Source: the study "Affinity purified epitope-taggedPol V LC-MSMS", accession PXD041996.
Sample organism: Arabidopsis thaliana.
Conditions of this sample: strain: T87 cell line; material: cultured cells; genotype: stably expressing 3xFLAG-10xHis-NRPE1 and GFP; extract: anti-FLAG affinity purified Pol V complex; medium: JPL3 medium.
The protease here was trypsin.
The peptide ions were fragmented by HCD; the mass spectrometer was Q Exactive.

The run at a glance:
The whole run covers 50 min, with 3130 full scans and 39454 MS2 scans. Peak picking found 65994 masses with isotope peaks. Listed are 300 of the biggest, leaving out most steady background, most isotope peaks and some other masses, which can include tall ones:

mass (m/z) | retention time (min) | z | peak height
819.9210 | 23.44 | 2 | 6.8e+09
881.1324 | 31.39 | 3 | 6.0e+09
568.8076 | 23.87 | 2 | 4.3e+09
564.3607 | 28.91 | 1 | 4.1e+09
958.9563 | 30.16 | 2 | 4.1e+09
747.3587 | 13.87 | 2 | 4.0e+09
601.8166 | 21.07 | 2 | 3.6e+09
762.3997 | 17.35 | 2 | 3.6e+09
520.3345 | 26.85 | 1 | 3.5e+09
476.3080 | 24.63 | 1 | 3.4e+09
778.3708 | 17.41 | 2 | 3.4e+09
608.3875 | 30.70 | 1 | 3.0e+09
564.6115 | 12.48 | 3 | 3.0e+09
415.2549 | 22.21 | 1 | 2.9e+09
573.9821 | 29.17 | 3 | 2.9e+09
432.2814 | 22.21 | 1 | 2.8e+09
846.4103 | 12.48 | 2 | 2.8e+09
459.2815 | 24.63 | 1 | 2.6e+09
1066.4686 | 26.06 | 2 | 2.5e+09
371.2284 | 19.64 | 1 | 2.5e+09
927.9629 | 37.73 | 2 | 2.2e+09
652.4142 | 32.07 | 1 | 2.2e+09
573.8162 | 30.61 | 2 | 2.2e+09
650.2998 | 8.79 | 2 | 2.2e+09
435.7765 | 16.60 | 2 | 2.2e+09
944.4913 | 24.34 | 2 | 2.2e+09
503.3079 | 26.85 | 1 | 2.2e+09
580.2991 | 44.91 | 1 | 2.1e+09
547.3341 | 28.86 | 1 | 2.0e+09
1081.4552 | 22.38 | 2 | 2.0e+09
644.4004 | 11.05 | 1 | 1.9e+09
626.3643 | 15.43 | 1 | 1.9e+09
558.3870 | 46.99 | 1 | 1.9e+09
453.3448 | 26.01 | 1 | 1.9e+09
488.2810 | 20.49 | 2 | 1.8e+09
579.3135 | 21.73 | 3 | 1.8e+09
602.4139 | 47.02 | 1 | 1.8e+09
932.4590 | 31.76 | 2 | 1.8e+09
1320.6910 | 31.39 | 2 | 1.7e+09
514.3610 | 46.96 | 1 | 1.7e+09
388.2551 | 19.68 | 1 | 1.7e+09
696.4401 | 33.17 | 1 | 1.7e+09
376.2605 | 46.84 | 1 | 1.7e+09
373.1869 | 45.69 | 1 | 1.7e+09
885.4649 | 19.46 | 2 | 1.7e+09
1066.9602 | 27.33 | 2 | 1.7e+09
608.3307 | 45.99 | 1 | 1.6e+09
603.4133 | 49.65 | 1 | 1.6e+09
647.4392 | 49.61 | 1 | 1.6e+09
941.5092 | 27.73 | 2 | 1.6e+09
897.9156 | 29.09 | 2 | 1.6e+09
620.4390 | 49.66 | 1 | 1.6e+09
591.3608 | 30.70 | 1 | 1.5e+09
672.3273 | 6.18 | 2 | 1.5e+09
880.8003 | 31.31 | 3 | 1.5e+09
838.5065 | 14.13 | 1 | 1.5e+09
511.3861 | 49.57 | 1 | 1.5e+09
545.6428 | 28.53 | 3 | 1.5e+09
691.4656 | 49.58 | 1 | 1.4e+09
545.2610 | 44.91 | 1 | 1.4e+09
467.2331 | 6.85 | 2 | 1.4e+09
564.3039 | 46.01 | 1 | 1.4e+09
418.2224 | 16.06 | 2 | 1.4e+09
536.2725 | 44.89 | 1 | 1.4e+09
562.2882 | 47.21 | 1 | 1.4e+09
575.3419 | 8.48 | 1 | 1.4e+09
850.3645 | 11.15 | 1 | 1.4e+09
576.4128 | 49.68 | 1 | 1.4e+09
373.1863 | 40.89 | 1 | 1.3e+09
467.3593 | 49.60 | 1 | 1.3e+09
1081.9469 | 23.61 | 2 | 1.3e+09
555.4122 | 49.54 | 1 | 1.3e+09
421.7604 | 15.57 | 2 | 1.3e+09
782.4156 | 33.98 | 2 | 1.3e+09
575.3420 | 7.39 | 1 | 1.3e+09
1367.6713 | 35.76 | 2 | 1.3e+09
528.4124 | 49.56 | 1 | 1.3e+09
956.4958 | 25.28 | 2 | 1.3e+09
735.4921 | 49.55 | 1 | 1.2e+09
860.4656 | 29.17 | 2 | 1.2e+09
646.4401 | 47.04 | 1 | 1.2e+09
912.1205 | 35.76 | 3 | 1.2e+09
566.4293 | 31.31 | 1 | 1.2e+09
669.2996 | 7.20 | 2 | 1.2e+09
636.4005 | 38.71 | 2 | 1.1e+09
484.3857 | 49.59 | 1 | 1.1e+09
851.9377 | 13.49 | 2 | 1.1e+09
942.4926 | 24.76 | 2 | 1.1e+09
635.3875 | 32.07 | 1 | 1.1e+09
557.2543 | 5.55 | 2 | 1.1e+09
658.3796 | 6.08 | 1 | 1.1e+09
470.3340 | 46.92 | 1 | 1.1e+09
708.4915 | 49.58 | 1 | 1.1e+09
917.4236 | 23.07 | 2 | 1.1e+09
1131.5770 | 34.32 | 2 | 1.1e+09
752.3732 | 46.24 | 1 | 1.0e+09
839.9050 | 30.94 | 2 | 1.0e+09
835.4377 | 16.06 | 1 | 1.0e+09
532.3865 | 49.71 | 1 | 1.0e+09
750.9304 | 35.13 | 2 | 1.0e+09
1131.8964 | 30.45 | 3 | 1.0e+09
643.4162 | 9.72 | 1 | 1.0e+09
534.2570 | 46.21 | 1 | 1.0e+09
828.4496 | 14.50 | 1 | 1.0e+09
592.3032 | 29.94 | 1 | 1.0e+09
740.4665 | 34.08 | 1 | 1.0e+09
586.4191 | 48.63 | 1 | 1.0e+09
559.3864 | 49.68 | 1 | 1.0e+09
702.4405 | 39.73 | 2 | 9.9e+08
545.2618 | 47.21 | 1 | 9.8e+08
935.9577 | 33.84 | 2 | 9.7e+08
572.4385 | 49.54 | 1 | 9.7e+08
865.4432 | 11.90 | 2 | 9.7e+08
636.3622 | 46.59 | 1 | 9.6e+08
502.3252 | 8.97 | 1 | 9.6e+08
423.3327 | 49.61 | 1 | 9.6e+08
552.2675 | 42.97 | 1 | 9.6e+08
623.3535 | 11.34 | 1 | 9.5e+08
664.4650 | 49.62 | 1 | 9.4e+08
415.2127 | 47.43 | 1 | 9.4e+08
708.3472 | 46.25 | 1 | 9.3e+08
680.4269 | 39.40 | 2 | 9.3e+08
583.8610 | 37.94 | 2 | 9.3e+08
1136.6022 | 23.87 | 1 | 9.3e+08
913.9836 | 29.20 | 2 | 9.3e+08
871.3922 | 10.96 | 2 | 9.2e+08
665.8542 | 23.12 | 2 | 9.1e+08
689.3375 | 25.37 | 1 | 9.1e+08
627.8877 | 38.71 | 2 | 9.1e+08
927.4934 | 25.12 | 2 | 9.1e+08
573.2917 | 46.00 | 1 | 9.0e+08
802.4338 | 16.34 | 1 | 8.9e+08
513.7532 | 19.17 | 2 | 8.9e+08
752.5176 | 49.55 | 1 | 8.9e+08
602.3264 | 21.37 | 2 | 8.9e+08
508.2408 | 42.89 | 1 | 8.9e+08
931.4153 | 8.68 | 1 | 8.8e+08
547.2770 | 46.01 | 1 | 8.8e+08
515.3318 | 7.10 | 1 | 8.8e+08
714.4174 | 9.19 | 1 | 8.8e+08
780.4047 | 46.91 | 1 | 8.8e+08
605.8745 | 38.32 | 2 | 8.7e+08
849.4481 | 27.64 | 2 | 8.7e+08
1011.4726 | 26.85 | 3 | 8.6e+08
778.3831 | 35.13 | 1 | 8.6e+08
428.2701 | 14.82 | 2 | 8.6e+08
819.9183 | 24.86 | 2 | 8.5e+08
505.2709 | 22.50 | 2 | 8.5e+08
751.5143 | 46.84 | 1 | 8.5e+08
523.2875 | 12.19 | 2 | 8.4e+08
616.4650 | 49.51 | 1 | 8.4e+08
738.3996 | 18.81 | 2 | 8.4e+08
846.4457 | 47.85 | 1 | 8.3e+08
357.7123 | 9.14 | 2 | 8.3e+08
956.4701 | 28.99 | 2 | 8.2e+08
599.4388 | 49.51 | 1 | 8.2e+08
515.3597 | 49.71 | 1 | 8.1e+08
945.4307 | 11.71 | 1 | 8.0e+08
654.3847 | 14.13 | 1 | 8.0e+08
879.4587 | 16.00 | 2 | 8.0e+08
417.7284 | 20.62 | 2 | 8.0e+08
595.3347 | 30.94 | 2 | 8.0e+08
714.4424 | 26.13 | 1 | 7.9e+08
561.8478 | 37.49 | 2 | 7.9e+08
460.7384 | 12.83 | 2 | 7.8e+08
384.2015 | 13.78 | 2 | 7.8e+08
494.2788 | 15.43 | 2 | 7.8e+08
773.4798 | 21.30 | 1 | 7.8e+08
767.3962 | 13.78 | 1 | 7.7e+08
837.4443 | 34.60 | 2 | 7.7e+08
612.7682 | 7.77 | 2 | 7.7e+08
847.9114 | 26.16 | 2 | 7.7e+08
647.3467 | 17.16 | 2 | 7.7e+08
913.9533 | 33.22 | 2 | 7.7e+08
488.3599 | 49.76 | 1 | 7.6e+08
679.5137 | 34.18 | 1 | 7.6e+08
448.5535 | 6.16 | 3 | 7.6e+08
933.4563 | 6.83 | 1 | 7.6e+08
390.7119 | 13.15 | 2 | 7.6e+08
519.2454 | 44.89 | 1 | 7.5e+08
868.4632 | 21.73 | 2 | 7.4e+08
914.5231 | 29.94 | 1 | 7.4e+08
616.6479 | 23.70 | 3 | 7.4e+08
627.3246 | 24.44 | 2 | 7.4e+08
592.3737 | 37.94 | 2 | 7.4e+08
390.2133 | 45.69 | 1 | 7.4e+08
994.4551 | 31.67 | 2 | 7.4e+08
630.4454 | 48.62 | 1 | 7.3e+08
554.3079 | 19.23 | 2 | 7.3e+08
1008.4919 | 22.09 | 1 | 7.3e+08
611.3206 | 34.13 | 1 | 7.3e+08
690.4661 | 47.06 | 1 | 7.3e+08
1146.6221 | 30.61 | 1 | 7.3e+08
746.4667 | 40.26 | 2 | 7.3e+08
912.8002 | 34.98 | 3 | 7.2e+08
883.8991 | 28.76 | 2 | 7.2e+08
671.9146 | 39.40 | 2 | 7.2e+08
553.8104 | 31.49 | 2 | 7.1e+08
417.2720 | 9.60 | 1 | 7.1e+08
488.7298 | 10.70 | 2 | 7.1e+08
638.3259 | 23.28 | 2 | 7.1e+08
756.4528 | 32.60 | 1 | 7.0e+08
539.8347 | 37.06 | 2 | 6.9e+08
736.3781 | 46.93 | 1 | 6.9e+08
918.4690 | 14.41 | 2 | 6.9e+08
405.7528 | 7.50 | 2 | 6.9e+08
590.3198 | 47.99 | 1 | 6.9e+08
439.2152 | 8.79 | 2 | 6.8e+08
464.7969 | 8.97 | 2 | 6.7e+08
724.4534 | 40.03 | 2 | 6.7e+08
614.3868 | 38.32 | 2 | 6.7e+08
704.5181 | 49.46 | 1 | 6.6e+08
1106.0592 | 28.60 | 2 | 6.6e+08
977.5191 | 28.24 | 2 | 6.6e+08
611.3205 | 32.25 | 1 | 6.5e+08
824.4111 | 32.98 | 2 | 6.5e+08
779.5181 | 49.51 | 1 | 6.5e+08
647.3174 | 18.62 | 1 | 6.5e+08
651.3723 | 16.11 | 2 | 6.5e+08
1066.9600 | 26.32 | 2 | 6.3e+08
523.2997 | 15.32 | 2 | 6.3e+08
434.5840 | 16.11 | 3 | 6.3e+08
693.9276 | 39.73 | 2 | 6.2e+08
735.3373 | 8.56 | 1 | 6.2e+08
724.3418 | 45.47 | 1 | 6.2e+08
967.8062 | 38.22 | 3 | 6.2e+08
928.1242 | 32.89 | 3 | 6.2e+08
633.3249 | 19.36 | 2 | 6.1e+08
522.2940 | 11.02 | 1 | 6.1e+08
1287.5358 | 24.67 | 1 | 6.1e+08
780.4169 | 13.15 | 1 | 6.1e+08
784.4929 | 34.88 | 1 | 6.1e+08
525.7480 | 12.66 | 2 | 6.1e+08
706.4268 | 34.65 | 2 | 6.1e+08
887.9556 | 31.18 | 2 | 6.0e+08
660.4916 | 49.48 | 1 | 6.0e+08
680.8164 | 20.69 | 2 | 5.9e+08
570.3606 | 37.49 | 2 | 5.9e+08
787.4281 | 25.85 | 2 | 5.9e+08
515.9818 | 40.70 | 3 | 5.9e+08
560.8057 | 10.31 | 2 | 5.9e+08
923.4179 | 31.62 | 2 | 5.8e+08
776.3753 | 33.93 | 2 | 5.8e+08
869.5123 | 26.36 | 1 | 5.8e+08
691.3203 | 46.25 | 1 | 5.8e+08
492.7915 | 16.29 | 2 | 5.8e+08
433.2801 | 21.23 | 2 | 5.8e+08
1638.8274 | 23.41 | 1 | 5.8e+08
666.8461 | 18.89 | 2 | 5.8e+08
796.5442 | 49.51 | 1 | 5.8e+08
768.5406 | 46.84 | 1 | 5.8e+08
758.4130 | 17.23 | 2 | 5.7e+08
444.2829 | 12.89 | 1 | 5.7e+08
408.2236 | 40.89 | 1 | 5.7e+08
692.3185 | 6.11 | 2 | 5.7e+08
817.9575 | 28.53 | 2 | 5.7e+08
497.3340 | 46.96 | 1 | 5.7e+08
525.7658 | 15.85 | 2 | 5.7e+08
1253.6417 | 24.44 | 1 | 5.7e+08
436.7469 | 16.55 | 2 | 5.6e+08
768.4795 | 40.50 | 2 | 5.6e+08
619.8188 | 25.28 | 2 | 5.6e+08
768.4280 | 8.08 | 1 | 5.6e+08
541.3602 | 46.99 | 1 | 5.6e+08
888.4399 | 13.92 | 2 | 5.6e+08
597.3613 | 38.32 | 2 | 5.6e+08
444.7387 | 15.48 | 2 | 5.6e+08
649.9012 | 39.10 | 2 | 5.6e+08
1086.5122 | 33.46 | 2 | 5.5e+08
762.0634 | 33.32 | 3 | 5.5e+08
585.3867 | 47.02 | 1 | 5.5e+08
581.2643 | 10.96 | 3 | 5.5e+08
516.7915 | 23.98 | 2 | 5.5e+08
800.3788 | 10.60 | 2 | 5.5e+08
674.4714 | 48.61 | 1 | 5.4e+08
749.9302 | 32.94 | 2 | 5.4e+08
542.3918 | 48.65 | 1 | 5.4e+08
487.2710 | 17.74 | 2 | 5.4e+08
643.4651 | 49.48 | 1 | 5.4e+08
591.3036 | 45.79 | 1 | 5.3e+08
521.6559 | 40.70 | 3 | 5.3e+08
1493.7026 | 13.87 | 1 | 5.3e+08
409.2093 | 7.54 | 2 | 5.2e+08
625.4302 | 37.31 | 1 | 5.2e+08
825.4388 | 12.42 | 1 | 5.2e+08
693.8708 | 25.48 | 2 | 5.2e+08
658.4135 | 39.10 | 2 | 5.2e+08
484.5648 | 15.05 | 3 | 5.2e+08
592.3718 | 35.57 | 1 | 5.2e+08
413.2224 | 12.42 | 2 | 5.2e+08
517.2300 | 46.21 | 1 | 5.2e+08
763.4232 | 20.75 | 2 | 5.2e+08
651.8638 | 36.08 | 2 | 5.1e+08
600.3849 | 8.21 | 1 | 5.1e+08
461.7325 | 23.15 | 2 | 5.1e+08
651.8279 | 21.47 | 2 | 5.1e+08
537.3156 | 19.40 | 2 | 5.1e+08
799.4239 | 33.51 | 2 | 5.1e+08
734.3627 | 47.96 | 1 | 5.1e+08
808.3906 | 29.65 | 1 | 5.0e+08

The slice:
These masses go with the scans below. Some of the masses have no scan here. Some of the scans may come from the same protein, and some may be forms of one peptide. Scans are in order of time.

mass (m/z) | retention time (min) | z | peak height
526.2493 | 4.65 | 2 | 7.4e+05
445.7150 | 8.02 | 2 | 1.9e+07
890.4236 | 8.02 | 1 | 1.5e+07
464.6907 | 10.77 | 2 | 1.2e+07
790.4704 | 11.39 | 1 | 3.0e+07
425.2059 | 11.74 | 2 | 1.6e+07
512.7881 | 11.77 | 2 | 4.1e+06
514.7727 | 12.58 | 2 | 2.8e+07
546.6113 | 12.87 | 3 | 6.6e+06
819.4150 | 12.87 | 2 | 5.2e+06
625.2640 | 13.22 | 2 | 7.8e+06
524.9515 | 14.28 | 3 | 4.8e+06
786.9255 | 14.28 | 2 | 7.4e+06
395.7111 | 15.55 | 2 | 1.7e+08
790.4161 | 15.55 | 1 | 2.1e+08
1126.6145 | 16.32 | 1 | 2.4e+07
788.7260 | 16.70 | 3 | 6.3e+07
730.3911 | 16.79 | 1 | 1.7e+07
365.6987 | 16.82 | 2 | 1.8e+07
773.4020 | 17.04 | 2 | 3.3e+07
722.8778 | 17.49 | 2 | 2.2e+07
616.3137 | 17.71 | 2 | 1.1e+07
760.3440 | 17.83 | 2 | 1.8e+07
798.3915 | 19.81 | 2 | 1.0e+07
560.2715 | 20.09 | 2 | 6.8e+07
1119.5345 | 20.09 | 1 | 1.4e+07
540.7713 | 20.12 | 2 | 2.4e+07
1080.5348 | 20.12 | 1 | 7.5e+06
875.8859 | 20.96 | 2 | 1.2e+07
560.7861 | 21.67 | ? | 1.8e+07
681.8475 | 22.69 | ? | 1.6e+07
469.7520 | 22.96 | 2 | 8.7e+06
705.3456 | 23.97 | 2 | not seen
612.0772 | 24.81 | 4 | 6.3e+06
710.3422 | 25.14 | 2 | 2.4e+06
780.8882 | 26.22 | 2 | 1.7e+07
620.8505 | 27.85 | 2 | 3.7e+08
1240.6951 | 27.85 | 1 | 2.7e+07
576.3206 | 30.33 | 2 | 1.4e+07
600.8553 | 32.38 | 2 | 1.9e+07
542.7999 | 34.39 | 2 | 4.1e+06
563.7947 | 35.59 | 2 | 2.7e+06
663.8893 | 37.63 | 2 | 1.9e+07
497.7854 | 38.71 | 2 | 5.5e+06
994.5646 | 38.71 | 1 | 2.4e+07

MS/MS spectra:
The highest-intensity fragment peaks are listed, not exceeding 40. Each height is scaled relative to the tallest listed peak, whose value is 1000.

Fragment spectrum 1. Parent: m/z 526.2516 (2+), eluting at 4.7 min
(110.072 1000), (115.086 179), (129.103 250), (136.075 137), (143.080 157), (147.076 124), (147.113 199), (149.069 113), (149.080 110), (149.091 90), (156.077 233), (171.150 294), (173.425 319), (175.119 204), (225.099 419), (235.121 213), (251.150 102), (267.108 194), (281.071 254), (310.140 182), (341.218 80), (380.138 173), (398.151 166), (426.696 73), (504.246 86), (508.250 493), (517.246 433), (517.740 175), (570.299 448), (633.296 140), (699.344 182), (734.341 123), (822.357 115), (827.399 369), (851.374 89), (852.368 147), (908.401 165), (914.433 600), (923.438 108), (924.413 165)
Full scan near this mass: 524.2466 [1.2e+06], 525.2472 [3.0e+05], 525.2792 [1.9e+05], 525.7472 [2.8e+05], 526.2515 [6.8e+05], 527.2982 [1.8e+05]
Marked peaks: 175.119 y1 | 570.299 y5 | 699.344 y6 | 827.399 y7 | 914.433 y8 | 225.099 b2 | 517.246 prec-H2O^2 | 517.740 prec-NH3^2 | 110.072 immonium H
Best candidate: HSQEPSNPR [99%]

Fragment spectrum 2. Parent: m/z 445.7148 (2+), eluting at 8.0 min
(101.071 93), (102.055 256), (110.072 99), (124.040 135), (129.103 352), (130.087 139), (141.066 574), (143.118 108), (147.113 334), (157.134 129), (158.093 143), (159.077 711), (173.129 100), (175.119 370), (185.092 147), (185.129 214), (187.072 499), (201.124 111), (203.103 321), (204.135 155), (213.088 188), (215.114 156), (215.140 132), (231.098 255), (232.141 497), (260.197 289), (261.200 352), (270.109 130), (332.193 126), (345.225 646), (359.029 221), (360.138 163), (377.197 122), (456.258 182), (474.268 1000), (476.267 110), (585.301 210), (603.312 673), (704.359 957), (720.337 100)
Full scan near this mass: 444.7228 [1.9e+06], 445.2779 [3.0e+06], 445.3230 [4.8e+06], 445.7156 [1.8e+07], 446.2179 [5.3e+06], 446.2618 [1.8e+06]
Marked peaks: 175.119 y1 | 232.141 y2 | 345.225 y3 | 474.268 y4 | 603.312 y5 | 704.359 y6 | 187.072 b2 | 158.093 y1-NH3 | 215.114 y2-NH3 | 456.258 y4-H2O | 585.301 y5-H2O | 270.109 b3-H2O | 159.077 a2 | 203.103 int ET-CO | 213.088 int ET-H2O | 231.098 int ET | 360.138 int ETE | 102.055 immonium E
Best candidate: GETEEIGR [99%]

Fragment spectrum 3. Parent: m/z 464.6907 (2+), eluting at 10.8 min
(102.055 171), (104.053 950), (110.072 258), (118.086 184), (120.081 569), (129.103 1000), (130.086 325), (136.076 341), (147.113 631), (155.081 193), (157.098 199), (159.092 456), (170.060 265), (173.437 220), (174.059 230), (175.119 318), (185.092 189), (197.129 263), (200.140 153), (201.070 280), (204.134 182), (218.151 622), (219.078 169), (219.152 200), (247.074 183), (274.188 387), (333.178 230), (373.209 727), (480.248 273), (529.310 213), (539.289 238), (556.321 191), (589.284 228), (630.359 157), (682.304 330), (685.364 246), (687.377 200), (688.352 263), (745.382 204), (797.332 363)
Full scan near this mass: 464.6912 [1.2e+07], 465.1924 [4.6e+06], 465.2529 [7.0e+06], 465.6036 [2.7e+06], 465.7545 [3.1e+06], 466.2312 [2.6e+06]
Marked peaks: 147.113 y1 | 218.151 y2 | 333.178 y3 | 480.248 y4 | 682.304 y6 | 797.332 y7 | 247.074 b2 | 129.103 y1-H2O | 130.086 y1-NH3 | 200.140 y2-H2O | 219.078 a2 | 104.053 immonium M | 120.081 immonium F | 219.152 y2 M+1
Best candidate: MDSDFDAK [99%]

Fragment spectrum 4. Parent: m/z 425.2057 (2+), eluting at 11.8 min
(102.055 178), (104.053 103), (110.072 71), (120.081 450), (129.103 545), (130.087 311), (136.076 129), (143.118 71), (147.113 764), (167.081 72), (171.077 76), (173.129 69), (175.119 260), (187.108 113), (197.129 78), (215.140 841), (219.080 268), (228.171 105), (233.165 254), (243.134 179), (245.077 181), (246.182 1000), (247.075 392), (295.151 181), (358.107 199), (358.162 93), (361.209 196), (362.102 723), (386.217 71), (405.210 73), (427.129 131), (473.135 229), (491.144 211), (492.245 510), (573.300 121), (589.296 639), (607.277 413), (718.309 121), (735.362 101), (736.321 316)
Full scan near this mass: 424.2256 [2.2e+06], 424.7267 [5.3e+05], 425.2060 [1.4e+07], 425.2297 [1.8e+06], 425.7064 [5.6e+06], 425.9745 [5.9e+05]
Marked peaks: 147.113 y1 | 246.182 y2 | 361.209 y3 | 492.245 y4 | 607.277 y5 | 736.321 y6 | 243.134 b2 | 358.162 b3 | 129.103 y1-H2O | 130.087 y1-NH3 | 228.171 y2-H2O | 718.309 y6-H2O | 215.140 a2 | 219.080 int DM-CO | 245.077 int ED | 247.075 int DM | 362.102 int DMD | 491.144 int EDMD | 102.055 immonium E | 104.053 immonium M
Best candidate: LEDMDVK [99%]

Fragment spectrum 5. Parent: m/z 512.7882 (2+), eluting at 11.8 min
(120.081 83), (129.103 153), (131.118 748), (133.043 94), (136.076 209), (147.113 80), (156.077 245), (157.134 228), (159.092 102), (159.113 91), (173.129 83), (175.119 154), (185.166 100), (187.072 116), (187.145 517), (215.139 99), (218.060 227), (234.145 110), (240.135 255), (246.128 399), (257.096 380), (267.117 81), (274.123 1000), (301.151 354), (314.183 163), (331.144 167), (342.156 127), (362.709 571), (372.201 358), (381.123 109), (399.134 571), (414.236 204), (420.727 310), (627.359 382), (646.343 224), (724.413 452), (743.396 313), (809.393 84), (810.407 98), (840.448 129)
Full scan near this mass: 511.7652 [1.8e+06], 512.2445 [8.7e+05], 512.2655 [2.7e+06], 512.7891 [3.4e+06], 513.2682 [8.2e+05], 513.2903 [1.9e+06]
Marked peaks: 147.113 y1 | 234.145 y2 | 646.343 y6 | 743.396 y7 | 372.201 y7^2 | 840.448 y8 | 420.727 y8^2 | 129.103 y1-H2O | 157.134 a2
Best candidate: IAPPPSVESK [99%]

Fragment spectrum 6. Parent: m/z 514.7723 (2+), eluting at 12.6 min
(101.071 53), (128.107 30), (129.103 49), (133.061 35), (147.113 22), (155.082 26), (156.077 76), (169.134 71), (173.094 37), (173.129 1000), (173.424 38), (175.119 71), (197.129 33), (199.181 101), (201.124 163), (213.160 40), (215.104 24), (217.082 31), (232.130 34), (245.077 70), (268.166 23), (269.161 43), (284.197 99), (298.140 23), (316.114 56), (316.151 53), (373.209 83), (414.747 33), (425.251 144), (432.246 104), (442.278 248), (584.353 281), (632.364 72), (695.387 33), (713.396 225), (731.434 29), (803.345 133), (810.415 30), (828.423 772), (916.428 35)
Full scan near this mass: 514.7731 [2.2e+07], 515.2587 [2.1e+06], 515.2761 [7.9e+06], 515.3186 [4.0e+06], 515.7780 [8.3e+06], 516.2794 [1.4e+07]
Marked peaks: 175.119 y1 | 442.278 y4 | 584.353 y6 | 713.396 y7 | 828.423 y8 | 201.124 b2 | 316.151 b3 | 425.251 y4-NH3 | 695.387 y7-H2O | 810.415 y8-H2O | 298.140 b3-H2O | 173.129 a2 | 155.082 int PG | 215.104 int VD | 217.082 int DE-CO | 245.077 int DE | 268.166 int PGL | 316.114 int DEA
Best candidate: TVDEAAPGLR [99%]

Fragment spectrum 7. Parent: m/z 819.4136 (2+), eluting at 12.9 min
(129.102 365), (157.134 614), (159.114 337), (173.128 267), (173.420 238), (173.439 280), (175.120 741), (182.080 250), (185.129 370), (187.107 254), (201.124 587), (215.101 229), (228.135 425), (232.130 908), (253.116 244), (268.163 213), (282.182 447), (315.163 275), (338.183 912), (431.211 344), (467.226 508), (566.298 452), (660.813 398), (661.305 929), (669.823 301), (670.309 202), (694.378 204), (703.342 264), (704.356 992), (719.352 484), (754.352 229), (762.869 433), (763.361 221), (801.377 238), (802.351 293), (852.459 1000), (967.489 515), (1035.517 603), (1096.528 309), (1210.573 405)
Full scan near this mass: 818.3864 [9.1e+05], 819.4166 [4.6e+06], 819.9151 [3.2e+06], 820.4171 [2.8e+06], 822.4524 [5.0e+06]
Marked peaks: 175.120 y1 | 338.183 y2 | 467.226 y3 | 566.298 y4 | 852.459 y7 | 967.489 y8 | 1096.528 y9 | 1210.573 y10 | 669.823 y11^2 | 719.352 y12^2 | 762.869 y13^2 | 201.124 b2 | 660.813 y11-H2O^2 | 661.305 y11-NH3^2 | 754.352 y13-NH3^2 | 282.182 b3-H2O | 173.128 a2 | 159.114 int SV-CO | 187.107 int SV | 228.135 int VQ
Best candidate: ISVQNEDGTKVEYR [99%]

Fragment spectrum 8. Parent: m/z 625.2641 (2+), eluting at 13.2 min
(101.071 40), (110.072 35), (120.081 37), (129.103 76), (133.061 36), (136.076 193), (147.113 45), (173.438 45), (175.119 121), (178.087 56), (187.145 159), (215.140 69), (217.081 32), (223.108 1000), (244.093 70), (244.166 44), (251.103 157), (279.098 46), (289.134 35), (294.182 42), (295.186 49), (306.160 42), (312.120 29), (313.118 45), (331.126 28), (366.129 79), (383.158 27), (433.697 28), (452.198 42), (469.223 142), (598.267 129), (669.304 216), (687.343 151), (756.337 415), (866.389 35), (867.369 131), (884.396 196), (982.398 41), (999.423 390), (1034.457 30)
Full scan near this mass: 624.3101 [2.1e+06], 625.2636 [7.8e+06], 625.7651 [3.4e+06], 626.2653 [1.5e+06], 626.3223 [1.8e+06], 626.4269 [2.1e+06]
Marked peaks: 175.119 y1 | 306.160 y2 | 469.223 y3 | 598.267 y4 | 669.304 y5 | 756.337 y6 | 884.396 y7 | 999.423 y8 | 251.103 b2 | 366.129 b3 | 289.134 y2-NH3 | 452.198 y3-NH3 | 866.389 y7-H2O | 867.369 y7-NH3 | 433.697 y7-H2O^2 | 982.398 y8-NH3 | 223.108 a2 | 244.093 int DQ | 279.098 int YD | 313.118 int DQS-H2O | 331.126 int DQS | 101.071 immonium Q | 136.076 immonium Y
Best candidate: SYDQSAEYMR [99%]

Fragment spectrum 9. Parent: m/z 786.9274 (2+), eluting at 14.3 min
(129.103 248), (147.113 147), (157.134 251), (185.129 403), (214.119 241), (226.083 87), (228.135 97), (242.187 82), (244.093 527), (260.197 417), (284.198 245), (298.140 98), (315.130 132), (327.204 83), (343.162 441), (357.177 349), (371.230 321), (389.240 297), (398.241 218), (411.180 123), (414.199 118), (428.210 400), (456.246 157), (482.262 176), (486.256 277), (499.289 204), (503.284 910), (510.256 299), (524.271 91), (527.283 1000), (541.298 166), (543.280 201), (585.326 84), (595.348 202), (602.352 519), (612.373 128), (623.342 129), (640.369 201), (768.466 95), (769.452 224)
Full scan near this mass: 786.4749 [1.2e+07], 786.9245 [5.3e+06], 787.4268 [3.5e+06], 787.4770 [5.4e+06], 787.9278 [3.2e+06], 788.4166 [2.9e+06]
Marked peaks: none
Best candidate: none found

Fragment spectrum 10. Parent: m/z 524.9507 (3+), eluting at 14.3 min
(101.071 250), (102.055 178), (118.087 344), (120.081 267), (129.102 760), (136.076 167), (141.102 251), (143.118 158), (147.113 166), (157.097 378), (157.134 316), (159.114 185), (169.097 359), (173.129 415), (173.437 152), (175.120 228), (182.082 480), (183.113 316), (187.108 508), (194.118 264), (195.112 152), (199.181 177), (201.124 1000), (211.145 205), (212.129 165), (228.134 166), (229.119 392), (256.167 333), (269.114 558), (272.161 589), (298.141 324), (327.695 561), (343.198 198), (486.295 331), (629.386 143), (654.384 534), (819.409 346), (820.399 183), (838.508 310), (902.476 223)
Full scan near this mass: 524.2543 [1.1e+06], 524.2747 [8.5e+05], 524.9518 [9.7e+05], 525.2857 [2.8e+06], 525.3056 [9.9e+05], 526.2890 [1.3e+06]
Marked peaks: 118.087 y1 | 902.476 b7 | 228.134 y2-H2O | 229.119 y2-NH3 | 101.071 immonium Q | 102.055 immonium E | 120.081 immonium F
Best candidate: KLQQEQFKPAEQV [60%]; anything else [40%]

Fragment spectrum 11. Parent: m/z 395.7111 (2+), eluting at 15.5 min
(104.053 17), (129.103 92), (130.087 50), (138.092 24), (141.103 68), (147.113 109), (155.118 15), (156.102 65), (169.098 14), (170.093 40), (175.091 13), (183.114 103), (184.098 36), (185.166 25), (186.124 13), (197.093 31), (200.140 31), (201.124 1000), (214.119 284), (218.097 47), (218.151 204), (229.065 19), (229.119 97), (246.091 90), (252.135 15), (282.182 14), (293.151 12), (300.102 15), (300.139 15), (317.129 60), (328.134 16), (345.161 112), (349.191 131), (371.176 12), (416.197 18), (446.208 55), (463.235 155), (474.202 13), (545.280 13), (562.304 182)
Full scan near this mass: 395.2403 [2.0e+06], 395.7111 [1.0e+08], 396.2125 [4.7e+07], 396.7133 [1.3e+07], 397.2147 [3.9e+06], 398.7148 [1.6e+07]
Marked peaks: 147.113 y1 | 218.151 y2 | 349.191 y3 | 463.235 y4 | 562.304 y5 | 229.119 b2 | 129.103 y1-H2O | 130.087 y1-NH3 | 200.140 y2-H2O | 446.208 y4-NH3 | 545.280 y5-NH3 | 201.124 a2 | 186.124 int VN-CO | 214.119 int VN | 218.097 int NM-CO | 246.091 int NM | 317.129 int NMA | 345.161 int VNM | 416.197 int VNMA | 104.053 immonium M
Best candidate: DLVNMAK [99%]

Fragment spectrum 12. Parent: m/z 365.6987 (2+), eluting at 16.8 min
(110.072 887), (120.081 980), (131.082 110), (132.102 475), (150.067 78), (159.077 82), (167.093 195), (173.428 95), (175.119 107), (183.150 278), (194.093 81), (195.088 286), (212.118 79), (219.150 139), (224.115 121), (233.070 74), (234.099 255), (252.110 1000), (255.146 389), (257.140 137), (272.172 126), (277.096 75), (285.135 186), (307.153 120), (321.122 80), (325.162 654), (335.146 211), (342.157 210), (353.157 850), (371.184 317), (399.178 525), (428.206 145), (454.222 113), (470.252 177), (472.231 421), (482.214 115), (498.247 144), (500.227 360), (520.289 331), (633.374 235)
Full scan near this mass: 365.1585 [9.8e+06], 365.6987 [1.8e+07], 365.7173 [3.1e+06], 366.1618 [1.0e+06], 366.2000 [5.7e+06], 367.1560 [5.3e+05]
Marked peaks: 132.102 y1 | 159.077 b2 | 353.157 b4 | 500.227 b5 | 335.146 b4-H2O | 482.214 b5-H2O | 131.082 a2 | 325.162 a4 | 472.231 a5 | 252.110 int GGH | 342.157 int GHF | 399.178 int GGHF | 110.072 immonium H | 120.081 immonium F
Best candidate: TGGHFVI [90%]

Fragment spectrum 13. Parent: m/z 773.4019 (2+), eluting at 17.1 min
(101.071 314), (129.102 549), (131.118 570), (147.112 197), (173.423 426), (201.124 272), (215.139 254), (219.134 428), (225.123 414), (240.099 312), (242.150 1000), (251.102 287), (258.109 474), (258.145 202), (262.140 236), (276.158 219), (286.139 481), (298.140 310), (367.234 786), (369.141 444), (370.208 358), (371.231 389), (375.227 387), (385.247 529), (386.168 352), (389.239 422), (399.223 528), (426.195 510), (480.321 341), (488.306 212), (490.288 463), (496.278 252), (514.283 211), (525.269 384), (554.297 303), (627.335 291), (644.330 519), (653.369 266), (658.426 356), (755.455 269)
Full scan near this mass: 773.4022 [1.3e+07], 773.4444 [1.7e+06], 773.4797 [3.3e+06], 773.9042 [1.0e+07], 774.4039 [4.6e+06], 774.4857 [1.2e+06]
Marked peaks: 219.134 y2 | 644.330 y6 | 242.150 b2 | 370.208 b3 | 201.124 y2-H2O | 225.123 b2-NH3 | 101.071 immonium Q
Best candidate: LQQEQFKPAEQVT [50%]; anything else [50%]

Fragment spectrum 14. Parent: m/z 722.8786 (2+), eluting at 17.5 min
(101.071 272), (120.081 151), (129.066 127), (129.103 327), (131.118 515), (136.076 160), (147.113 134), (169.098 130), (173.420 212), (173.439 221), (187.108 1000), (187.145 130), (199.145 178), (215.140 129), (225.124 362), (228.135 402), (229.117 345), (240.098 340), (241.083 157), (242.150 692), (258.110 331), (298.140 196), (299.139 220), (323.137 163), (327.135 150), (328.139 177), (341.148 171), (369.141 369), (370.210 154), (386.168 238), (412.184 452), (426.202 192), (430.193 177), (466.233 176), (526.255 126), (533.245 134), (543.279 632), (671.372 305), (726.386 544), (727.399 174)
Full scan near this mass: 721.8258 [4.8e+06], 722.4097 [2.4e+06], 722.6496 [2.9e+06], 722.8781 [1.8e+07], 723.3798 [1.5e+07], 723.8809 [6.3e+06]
Marked peaks: 543.279 y5 | 671.372 y6 | 242.150 b2 | 370.210 b3 | 228.135 y2-H2O | 229.117 y2-NH3 | 526.255 y5-NH3 | 225.124 b2-NH3 | 298.140 int PAE | 386.168 int QQE | 101.071 immonium Q | 120.081 immonium F
Best candidate: LQQEQFKPAEQV [80%]; anything else [20%]

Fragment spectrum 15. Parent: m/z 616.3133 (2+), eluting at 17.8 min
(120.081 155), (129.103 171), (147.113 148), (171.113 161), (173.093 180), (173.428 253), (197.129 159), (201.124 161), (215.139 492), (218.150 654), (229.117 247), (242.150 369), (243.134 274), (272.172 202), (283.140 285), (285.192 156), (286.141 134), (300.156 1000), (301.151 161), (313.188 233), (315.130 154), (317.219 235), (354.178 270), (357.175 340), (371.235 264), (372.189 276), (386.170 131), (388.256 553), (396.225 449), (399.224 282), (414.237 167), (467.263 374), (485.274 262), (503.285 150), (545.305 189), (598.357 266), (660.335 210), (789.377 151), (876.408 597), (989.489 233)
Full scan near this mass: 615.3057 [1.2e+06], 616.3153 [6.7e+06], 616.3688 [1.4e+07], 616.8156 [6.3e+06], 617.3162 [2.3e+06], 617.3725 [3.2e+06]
Marked peaks: 272.172 y2 | 545.305 y5 | 660.335 y6 | 789.377 y7 | 876.408 y8 | 989.489 y9 | 243.134 b2 | 215.139 a2
Best candidate: ELISEDSVSPR [99%]

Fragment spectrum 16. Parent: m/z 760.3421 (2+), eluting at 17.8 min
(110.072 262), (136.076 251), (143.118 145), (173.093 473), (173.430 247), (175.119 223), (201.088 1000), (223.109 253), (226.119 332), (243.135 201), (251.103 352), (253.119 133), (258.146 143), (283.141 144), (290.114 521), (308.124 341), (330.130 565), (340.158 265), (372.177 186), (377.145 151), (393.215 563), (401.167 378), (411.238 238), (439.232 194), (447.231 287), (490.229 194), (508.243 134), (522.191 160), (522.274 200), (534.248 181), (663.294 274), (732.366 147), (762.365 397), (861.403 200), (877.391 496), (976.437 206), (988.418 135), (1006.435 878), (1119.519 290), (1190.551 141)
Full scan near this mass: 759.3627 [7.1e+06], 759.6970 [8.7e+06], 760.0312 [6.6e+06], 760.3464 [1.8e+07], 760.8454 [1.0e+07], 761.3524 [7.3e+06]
Marked peaks: 175.119 y1 | 534.248 y4 | 663.294 y5 | 762.365 y6 | 877.391 y7 | 1006.435 y8 | 1119.519 y9 | 1190.551 y10 | 201.088 b2 | 330.130 b3 | 401.167 b4 | 988.418 y8-H2O | 173.093 a2 | 243.135 int IE
Best candidate: AEEAIEDVEETER [99%]

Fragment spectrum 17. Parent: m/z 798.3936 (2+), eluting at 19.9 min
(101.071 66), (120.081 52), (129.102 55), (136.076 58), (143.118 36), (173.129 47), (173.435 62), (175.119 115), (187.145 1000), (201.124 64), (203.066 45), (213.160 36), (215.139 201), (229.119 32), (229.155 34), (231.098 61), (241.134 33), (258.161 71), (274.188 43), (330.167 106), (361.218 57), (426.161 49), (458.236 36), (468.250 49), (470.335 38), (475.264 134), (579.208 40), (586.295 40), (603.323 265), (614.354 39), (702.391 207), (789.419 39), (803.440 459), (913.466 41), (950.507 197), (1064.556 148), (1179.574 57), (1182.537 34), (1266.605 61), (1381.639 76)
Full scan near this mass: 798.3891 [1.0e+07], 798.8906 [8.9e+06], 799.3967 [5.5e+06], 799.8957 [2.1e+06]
Marked peaks: 175.119 y1 | 274.188 y2 | 361.218 y3 | 475.264 y4 | 603.323 y5 | 702.391 y6 | 803.440 y7 | 950.507 y8 | 1064.556 y9 | 1179.574 y10 | 1266.605 y11 | 1381.639 y12 | 215.139 b2 | 330.167 b3 | 458.236 y4-NH3 | 586.295 y5-NH3 | 187.145 a2 | 173.129 int TV-CO | 201.124 int TV | 203.066 int DS | 229.119 int ID | 101.071 immonium Q | 120.081 immonium F
Best candidate: TIDSDNFTVQNSVR [90%]

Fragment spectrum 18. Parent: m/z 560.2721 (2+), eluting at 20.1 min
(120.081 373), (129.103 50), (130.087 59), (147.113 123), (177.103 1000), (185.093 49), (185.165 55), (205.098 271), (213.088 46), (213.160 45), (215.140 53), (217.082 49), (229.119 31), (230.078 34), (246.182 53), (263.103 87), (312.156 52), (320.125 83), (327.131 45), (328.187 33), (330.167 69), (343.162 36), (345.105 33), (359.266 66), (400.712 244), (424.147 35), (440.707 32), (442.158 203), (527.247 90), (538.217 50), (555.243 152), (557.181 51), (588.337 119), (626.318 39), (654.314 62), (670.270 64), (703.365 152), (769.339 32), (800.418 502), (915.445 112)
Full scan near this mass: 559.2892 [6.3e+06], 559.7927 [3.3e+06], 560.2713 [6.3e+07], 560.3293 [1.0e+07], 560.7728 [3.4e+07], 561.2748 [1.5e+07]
Marked peaks: 147.113 y1 | 246.182 y2 | 359.266 y3 | 588.337 y5 | 703.365 y6 | 800.418 y7 | 400.712 y7^2 | 915.445 y8 | 205.098 b2 | 320.125 b3 | 129.103 y1-H2O | 130.087 y1-NH3 | 177.103 a2 | 185.093 int DP-CO | 185.165 int LV-CO | 213.088 int DP | 213.160 int LV | 229.119 int DL | 230.078 int DN | 263.103 int FD | 327.131 int PDN | 328.187 int DLV | 343.162 int NDL | 345.105 int DND | 442.158 int DPDN | 555.243 int PDNDL | 654.314 int PDNDLV | 120.081 immonium F
Best candidate: GFDPDNDLVK [99%]

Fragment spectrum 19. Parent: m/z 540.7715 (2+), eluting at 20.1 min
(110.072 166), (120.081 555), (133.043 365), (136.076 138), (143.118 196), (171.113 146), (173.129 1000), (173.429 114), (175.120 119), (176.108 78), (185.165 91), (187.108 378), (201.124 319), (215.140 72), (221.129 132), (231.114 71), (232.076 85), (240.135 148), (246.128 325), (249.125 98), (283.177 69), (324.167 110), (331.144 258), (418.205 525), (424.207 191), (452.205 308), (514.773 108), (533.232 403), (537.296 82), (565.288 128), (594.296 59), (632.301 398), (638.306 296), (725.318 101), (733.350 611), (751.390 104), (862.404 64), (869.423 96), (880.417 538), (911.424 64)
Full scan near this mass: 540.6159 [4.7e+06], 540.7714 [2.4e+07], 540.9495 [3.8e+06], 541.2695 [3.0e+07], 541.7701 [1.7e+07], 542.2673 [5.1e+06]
Marked peaks: 175.120 y1 | 418.205 y4 | 533.232 y5 | 632.301 y6 | 733.350 y7 | 880.417 y8 | 201.124 b2 | 862.404 y8-H2O | 173.129 a2 | 221.129 int FT-CO | 231.114 int FT-H2O | 249.125 int FT | 120.081 immonium F
Best candidate: SLFTVDGGER [99%]

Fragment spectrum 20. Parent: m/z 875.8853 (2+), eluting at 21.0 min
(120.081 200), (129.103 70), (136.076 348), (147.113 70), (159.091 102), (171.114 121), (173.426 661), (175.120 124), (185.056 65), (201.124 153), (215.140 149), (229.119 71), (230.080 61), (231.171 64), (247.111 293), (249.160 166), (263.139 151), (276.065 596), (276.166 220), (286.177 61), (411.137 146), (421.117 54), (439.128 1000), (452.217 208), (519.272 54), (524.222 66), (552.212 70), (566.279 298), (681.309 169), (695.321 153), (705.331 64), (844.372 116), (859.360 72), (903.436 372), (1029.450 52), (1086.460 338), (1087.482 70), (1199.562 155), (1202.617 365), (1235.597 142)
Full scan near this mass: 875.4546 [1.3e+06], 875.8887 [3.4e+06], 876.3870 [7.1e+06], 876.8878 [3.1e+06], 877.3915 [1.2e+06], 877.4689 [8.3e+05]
Marked peaks: 147.113 y1 | 566.279 y6 | 681.309 y7 | 844.372 y8 | 1029.450 y10 | 1199.562 y12 | 276.065 b2 | 439.128 b3 | 552.212 b4 | 129.103 y1-H2O | 421.117 b3-H2O | 411.137 a3 | 524.222 a4 | 171.114 int LG | 136.076 immonium Y
Best candidate: C[Carbamidomethyl]DYILGGQYDGSSSTK [99%]

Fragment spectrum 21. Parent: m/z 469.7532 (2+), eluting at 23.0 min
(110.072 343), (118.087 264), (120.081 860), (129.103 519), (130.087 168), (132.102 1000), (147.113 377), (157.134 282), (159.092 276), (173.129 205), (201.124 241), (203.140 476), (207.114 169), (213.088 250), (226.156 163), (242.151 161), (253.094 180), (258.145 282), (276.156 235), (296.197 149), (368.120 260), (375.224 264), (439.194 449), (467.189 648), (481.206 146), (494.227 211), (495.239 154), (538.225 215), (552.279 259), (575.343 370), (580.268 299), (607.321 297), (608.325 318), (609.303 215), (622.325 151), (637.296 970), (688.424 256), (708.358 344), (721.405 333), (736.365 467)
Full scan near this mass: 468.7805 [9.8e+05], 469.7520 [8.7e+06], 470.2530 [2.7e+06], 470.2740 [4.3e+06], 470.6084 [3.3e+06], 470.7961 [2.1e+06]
Marked peaks: 132.102 y1 | 203.140 y2 | 467.189 b4 | 580.268 b5 | 637.296 b6 | 736.365 b7 | 439.194 a4 | 552.279 a5 | 609.303 a6 | 368.120 int DDH | 481.206 int DDHI | 110.072 immonium H
Best candidate: VDDHIGVAI [99%]

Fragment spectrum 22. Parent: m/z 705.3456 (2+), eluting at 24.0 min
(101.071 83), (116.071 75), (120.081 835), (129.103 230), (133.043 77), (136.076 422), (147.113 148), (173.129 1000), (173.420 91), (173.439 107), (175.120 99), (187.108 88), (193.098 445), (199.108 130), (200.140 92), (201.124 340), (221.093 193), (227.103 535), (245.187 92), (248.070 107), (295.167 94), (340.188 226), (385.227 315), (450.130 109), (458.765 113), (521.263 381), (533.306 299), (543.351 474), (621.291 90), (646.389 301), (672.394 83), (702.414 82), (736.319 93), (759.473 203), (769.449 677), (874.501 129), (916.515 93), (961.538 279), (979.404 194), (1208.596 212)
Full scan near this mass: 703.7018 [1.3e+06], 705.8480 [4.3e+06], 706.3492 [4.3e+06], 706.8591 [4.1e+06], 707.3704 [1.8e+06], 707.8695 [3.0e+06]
Marked peaks: 245.187 y2 | 621.291 b5 | 736.319 b6 | 979.404 b8 | 101.071 immonium Q | 136.076 immonium Y
Best candidate: KYEAEDQDVSLL [80%]; anything else [20%]

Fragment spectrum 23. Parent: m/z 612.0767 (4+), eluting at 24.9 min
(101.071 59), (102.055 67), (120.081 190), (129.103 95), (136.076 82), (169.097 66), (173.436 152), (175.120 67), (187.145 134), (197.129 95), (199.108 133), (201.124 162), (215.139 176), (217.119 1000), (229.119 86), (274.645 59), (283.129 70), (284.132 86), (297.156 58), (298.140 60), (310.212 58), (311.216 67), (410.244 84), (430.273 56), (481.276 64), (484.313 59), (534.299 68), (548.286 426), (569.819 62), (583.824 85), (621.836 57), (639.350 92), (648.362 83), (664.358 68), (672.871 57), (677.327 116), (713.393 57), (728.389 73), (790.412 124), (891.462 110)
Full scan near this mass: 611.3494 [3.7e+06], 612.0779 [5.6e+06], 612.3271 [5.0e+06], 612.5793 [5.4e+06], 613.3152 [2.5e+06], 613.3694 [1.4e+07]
Marked peaks: 175.120 y1 | 548.286 y4 | 274.645 y4^2 | 677.327 y5 | 790.412 y6 | 891.462 y7 | 664.358 b11^2 | 728.389 b12^2 | 481.276 b4-NH3 | 298.140 int PAE | 101.071 immonium Q | 102.055 immonium E | 120.081 immonium F
Best candidate: KLQQEQFKPAEQVTLEPFER [90%]

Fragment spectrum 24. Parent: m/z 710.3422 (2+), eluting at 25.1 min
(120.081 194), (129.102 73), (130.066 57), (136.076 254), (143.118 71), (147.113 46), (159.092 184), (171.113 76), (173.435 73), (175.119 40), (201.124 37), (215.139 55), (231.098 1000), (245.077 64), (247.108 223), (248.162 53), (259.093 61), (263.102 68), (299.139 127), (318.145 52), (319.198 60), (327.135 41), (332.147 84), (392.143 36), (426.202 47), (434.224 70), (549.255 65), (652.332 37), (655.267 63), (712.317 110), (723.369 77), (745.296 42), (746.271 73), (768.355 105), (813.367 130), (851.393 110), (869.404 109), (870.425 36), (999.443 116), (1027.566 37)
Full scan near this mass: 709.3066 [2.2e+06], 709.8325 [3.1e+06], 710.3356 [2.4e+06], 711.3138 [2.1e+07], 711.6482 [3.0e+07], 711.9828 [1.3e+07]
Marked peaks: 147.113 y1 | 248.162 y2 | 652.332 y6 | 723.369 y7 | 327.135 b2 | 768.355 b7 | 129.102 y1-H2O | 299.139 a2 | 120.081 immonium F | 136.076 immonium Y
Best candidate: YYADAIAAGEFTK [90%]
Looks chimeric with: QYANDNGVDGVWTYDDATK, 3+, precursor 711.31. Ions: 319.198 y3 | 434.224 y4 | 549.255 y5 | 712.317 y6 | 813.367 y7 | 999.443 y8

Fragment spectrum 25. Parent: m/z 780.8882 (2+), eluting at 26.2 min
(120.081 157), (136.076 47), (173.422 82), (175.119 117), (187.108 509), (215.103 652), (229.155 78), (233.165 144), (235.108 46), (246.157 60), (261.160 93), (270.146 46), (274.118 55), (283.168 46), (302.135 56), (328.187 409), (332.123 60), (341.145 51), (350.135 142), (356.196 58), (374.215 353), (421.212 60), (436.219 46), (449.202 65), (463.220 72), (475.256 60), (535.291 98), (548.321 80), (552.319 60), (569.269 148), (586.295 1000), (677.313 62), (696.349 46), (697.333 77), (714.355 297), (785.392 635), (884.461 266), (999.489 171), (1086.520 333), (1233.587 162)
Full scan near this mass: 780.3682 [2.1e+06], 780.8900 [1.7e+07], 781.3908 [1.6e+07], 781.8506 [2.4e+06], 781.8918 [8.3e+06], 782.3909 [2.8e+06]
Marked peaks: 175.119 y1 | 246.157 y2 | 374.215 y3 | 586.295 y5 | 714.355 y6 | 785.392 y7 | 884.461 y8 | 999.489 y9 | 1086.520 y10 | 1233.587 y11 | 215.103 b2 | 328.187 b3 | 475.256 b4 | 677.313 b6 | 569.269 y5-NH3 | 696.349 y6-H2O | 697.333 y6-NH3 | 187.108 a2 | 233.165 int IF-CO | 235.108 int FS | 261.160 int IF | 302.135 int SDV | 332.123 int FSD-H2O | 341.145 int QPD | 350.135 int FSD | 449.202 int FSDV | 463.220 int IFSD | 120.081 immonium F
Best candidate: DVIFSDVAQPDQAR [99%]

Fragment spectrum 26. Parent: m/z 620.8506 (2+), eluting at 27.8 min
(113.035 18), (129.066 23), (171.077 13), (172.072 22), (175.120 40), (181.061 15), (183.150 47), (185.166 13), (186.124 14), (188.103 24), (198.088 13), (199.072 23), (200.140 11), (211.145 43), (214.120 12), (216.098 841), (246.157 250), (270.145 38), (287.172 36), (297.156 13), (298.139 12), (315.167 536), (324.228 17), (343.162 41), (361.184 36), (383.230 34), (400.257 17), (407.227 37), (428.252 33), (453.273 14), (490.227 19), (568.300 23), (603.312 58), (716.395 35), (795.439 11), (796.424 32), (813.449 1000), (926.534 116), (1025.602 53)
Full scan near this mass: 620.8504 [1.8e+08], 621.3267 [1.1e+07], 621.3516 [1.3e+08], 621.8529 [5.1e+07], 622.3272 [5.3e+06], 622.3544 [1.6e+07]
Marked peaks: 175.120 y1 | 246.157 y2 | 361.184 y3 | 490.227 y4 | 603.312 y5 | 716.395 y6 | 813.449 y7 | 407.227 y7^2 | 926.534 y8 | 1025.602 y9 | 216.098 b2 | 315.167 b3 | 428.252 b4 | 795.439 y7-H2O | 796.424 y7-NH3 | 198.088 b2-H2O | 199.072 b2-NH3 | 297.156 b3-H2O | 298.139 b3-NH3 | 188.103 a2 | 287.172 a3 | 400.257 a4 | 183.150 int IP-CO | 186.124 int NV-CO | 211.145 int IP | 214.120 int NV | 324.228 int IPI | 453.273 int PIIE | 568.300 int PIIED
Best candidate: TNVIPIIEDAR [99%]

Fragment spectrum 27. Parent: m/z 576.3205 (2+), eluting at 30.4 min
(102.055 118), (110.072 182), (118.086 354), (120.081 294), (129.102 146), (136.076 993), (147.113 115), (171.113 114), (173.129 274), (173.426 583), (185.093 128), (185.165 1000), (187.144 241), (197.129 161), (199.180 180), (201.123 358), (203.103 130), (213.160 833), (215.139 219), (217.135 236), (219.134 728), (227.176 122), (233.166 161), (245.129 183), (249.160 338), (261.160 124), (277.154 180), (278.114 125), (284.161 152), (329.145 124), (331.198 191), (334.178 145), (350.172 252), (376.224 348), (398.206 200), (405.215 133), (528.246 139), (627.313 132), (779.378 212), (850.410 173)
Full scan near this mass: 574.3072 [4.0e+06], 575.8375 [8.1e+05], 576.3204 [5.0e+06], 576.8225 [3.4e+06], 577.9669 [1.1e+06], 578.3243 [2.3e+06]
Marked peaks: 118.086 y1 | 219.134 y2 | 213.160 b2 | 376.224 b3 | 201.123 y2-H2O | 185.165 a2 | 171.113 int LG | 185.093 int TT-H2O | 203.103 int TT | 249.160 int LY-CO | 277.154 int LY | 334.178 int YLG | 405.215 int YLGA | 136.076 immonium Y
Best candidate: VLYLGAASGTTV [60%]; anything else [40%]

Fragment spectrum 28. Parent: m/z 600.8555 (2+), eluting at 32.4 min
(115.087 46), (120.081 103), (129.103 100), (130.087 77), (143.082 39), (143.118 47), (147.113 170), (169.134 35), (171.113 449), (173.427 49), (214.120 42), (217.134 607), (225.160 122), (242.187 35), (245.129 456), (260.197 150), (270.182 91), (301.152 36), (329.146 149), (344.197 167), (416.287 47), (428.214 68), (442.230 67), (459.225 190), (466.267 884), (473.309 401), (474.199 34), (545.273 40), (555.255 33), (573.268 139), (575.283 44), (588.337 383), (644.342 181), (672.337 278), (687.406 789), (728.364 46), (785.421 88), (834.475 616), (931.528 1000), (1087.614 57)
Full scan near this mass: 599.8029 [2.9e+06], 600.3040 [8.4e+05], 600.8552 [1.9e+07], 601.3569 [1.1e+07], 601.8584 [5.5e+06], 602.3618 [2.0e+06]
Marked peaks: none
Best candidate: none found

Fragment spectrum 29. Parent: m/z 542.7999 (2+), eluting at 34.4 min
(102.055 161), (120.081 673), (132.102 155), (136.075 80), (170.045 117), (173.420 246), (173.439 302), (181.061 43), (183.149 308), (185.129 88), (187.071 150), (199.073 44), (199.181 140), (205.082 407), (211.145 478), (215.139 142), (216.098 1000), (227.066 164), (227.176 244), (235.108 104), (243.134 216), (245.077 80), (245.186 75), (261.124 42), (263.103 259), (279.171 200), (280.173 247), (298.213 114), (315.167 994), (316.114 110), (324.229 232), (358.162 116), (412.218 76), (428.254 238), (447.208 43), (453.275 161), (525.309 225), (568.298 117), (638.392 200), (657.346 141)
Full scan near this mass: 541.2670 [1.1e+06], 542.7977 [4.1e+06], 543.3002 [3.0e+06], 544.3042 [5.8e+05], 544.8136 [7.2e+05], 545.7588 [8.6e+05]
Compared with scan 26, this peptide measures about 156.10 Da lighter. Recurring here: scan 26's b2, b3 and b4. Shifted by that mass: that scan's y3 to 205.082 (y2 here), y5 to 447.208 (y4 here), y7 to 657.346 (y6 here).
Marked peaks: 205.082 y2 | 447.208 y4 | 657.346 y6 | 216.098 b2 | 315.167 b3 | 428.254 b4 | 525.309 b5 | 638.392 b6 | 187.071 y2-H2O | 316.114 y3-H2O | 199.073 b2-NH3 | 324.229 int IPI | 358.162 int IED | 453.275 int PIIE | 568.298 int PIIED | 102.055 immonium E
Best candidate: TNVIPIIEDA [99%]

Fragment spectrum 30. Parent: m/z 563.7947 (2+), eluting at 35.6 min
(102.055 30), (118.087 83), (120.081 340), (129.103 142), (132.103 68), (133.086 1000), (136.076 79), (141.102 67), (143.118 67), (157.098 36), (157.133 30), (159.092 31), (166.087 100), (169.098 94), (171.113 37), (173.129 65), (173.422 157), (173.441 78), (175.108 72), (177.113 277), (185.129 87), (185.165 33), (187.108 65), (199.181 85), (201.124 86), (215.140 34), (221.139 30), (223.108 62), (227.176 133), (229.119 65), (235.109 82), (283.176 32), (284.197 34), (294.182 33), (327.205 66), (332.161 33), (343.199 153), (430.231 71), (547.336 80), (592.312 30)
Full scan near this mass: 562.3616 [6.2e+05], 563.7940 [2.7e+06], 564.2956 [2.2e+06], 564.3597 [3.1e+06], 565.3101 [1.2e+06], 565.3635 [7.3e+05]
Marked peaks: 118.087 y1 | 175.108 y2 | 343.199 y4 | 430.231 y5 | 235.109 b2 | 157.098 y2-H2O | 120.081 immonium F
Best candidate: FSITTFSPAGV [85%]; anything else [15%]

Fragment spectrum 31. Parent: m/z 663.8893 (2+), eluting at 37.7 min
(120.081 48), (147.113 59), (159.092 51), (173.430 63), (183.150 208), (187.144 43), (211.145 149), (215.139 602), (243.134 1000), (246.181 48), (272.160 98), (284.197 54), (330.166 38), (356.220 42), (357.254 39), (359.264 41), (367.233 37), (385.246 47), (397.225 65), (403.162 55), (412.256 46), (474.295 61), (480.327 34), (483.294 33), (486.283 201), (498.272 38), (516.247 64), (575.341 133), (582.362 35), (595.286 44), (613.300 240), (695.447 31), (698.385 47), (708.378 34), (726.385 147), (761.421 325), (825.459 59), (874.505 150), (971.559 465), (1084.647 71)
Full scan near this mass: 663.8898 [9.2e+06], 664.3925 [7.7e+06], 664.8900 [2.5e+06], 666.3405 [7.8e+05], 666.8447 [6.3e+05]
Marked peaks: 147.113 y1 | 246.181 y2 | 359.264 y3 | 474.295 y4 | 575.341 y5 | 761.421 y6 | 874.505 y7 | 971.559 y8 | 486.283 y8^2 | 1084.647 y9 | 243.134 b2 | 356.220 b3 | 215.139 a2 | 183.150 int LP-CO | 211.145 int LP | 330.166 int TDI | 397.225 int PLW | 403.162 int WTD | 498.272 int PLWT | 516.247 int LWTD | 613.300 int PLWTD | 726.385 int PLWTDI | 159.092 immonium W
Best candidate: IELPLWTDIVK [99%]

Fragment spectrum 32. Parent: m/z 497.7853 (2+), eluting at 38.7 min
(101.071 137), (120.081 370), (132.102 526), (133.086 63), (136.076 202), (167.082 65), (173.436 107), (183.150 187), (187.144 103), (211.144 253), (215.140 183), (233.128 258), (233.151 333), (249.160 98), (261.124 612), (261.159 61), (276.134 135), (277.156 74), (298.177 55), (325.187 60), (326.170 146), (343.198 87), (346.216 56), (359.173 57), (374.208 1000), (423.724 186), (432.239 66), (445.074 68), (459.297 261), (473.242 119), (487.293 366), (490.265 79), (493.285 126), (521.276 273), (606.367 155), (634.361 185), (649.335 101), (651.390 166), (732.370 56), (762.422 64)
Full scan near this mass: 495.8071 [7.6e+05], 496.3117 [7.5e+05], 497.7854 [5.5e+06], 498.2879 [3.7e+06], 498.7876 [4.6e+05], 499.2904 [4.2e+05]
Marked peaks: 132.102 y1 | 233.151 y2 | 211.144 b2 | 374.208 b3 | 487.293 b4 | 634.361 b5 | 762.422 b6 | 215.140 y2-H2O | 343.198 y3-H2O | 490.265 y4-H2O | 183.150 a2 | 346.216 a3 | 459.297 a4 | 606.367 a5 | 233.128 int PY-CO | 249.160 int YI-CO | 261.124 int PY | 261.159 int IF | 276.134 int FQ | 277.156 int YI | 521.276 int PYIF | 649.335 int PYIFQ | 101.071 immonium Q | 120.081 immonium F | 136.076 immonium Y
Best candidate: LPYIFQTL [99%]

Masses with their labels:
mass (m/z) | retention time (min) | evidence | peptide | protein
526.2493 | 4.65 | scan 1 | HSQEPSNPR | TIF3B1
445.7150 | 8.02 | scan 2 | GETEEIGR | ISPH
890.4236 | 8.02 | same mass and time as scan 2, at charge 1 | GETEEIGR | ISPH
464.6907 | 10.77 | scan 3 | MDSDFDAK | ISPH
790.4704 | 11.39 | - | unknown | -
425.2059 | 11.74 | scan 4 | LEDMDVK | ISPH
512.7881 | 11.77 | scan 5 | IAPPPSVESK | Uncharacterized protein (A0A384KTJ9)
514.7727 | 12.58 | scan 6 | TVDEAAPGLR | VDAC1
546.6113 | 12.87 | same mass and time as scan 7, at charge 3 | ISVQNEDGTKVEYR | FIB1
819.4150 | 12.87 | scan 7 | ISVQNEDGTKVEYR | FIB1
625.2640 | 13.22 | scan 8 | SYDQSAEYMR | DTC
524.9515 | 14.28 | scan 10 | KLQQEQFKPAEQV (uncertain) | FIB1 (or a close relative), if the peptide is right
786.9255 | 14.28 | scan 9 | unknown | -
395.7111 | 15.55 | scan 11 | DLVNMAK | FIB1 (or a close relative)
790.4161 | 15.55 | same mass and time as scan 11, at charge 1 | DLVNMAK | FIB1 (or a close relative)
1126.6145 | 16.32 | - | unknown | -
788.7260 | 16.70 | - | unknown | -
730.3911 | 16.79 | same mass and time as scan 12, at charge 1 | TGGHFVI | FIB1
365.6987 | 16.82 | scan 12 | TGGHFVI | FIB1
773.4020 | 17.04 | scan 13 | LQQEQFKPAEQVT (uncertain) | FIB1 (or a close relative), if the peptide is right
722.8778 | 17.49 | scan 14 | LQQEQFKPAEQV (uncertain) | FIB1 (or a close relative), if the peptide is right
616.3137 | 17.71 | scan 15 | ELISEDSVSPR | RANGAP2
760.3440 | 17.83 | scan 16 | AEEAIEDVEETER | PAP2
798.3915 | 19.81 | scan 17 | TIDSDNFTVQNSVR | PAP2
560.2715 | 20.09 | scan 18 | GFDPDNDLVK | ISPH
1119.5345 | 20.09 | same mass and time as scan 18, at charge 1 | GFDPDNDLVK | ISPH
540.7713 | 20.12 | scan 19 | SLFTVDGGER | PHB3
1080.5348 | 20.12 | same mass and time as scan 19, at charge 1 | SLFTVDGGER | PHB3
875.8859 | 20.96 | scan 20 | C[Carbamidomethyl]DYILGGQYDGSSSTK | ISPH
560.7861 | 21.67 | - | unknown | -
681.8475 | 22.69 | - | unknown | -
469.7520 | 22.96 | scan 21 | VDDHIGVAI | PAF1 (or a close relative)
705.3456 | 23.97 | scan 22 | KYEAEDQDVSLL (uncertain) | TIF3B1, if the peptide is right
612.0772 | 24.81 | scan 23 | KLQQEQFKPAEQVTLEPFER | FIB1 (or a close relative)
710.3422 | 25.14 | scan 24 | YYADAIAAGEFTK | N-acetyltransferase domain-containing protein (A0A178UG73)
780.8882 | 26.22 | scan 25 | DVIFSDVAQPDQAR | FIB1 (or a close relative)
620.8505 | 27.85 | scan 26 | TNVIPIIEDAR | FIB1 (or a close relative)
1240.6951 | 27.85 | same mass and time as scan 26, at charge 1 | TNVIPIIEDAR | FIB1 (or a close relative)
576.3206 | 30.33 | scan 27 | VLYLGAASGTTV (uncertain) | FIB1 (or a close relative), if the peptide is right
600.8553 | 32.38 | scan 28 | unknown | -
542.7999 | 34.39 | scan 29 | TNVIPIIEDA | FIB1 (or a close relative)
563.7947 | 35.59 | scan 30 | FSITTFSPAGV | VDAC1
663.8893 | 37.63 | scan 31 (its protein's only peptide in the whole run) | IELPLWTDIVK | RPS19B (or a close relative) (rests on one peptide)
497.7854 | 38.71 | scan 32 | LPYIFQTL | PHB3 (or a close relative)
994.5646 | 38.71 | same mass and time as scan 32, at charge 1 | LPYIFQTL | PHB3 (or a close relative)

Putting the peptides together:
- Scans 2, 3, 4, 18 and 20: 5 peptides of 4-hydroxy-3-methylbut-2-enyl diphosphate reductase, chloroplastic (ISPH, Q94B35). These scans cover residues 53-60, 160-166, 267-282, 296-305 and 317-324 of its 466 residues.
- Scans 6 and 30: 2 peptides of Mitochondrial outer membrane protein porin 1 (VDAC1, Q9SRH5). These scans cover residues 29-39 and 82-91 of its 276 residues.
- Scans 7, 11, 12, 23, 25, 26 and 29: 7 peptides of rRNA 2'-O-methyltransferase fibrillarin 1 (FIB1, Q9FEF8). These scans cover residues 106-119, 183-189, 192-202, 215-228, 240-246 and 269-288 of its 308 residues. 5 of the peptides could also come from a close relative. Scans 10, 13, 14 and 27 may belong here too.
- Scans 16 and 17: 2 peptides of Probable plastid-lipid-associated protein 2, chloroplastic (PAP2, O49629). These scans cover residues 73-85 and 168-181 of its 310 residues.
- Scans 19 and 32: 2 peptides of Prohibitin-3, mitochondrial (PHB3, O04331). These scans cover residues 31-40 and 108-115 of its 277 residues. 1 of the peptides could also come from a close relative.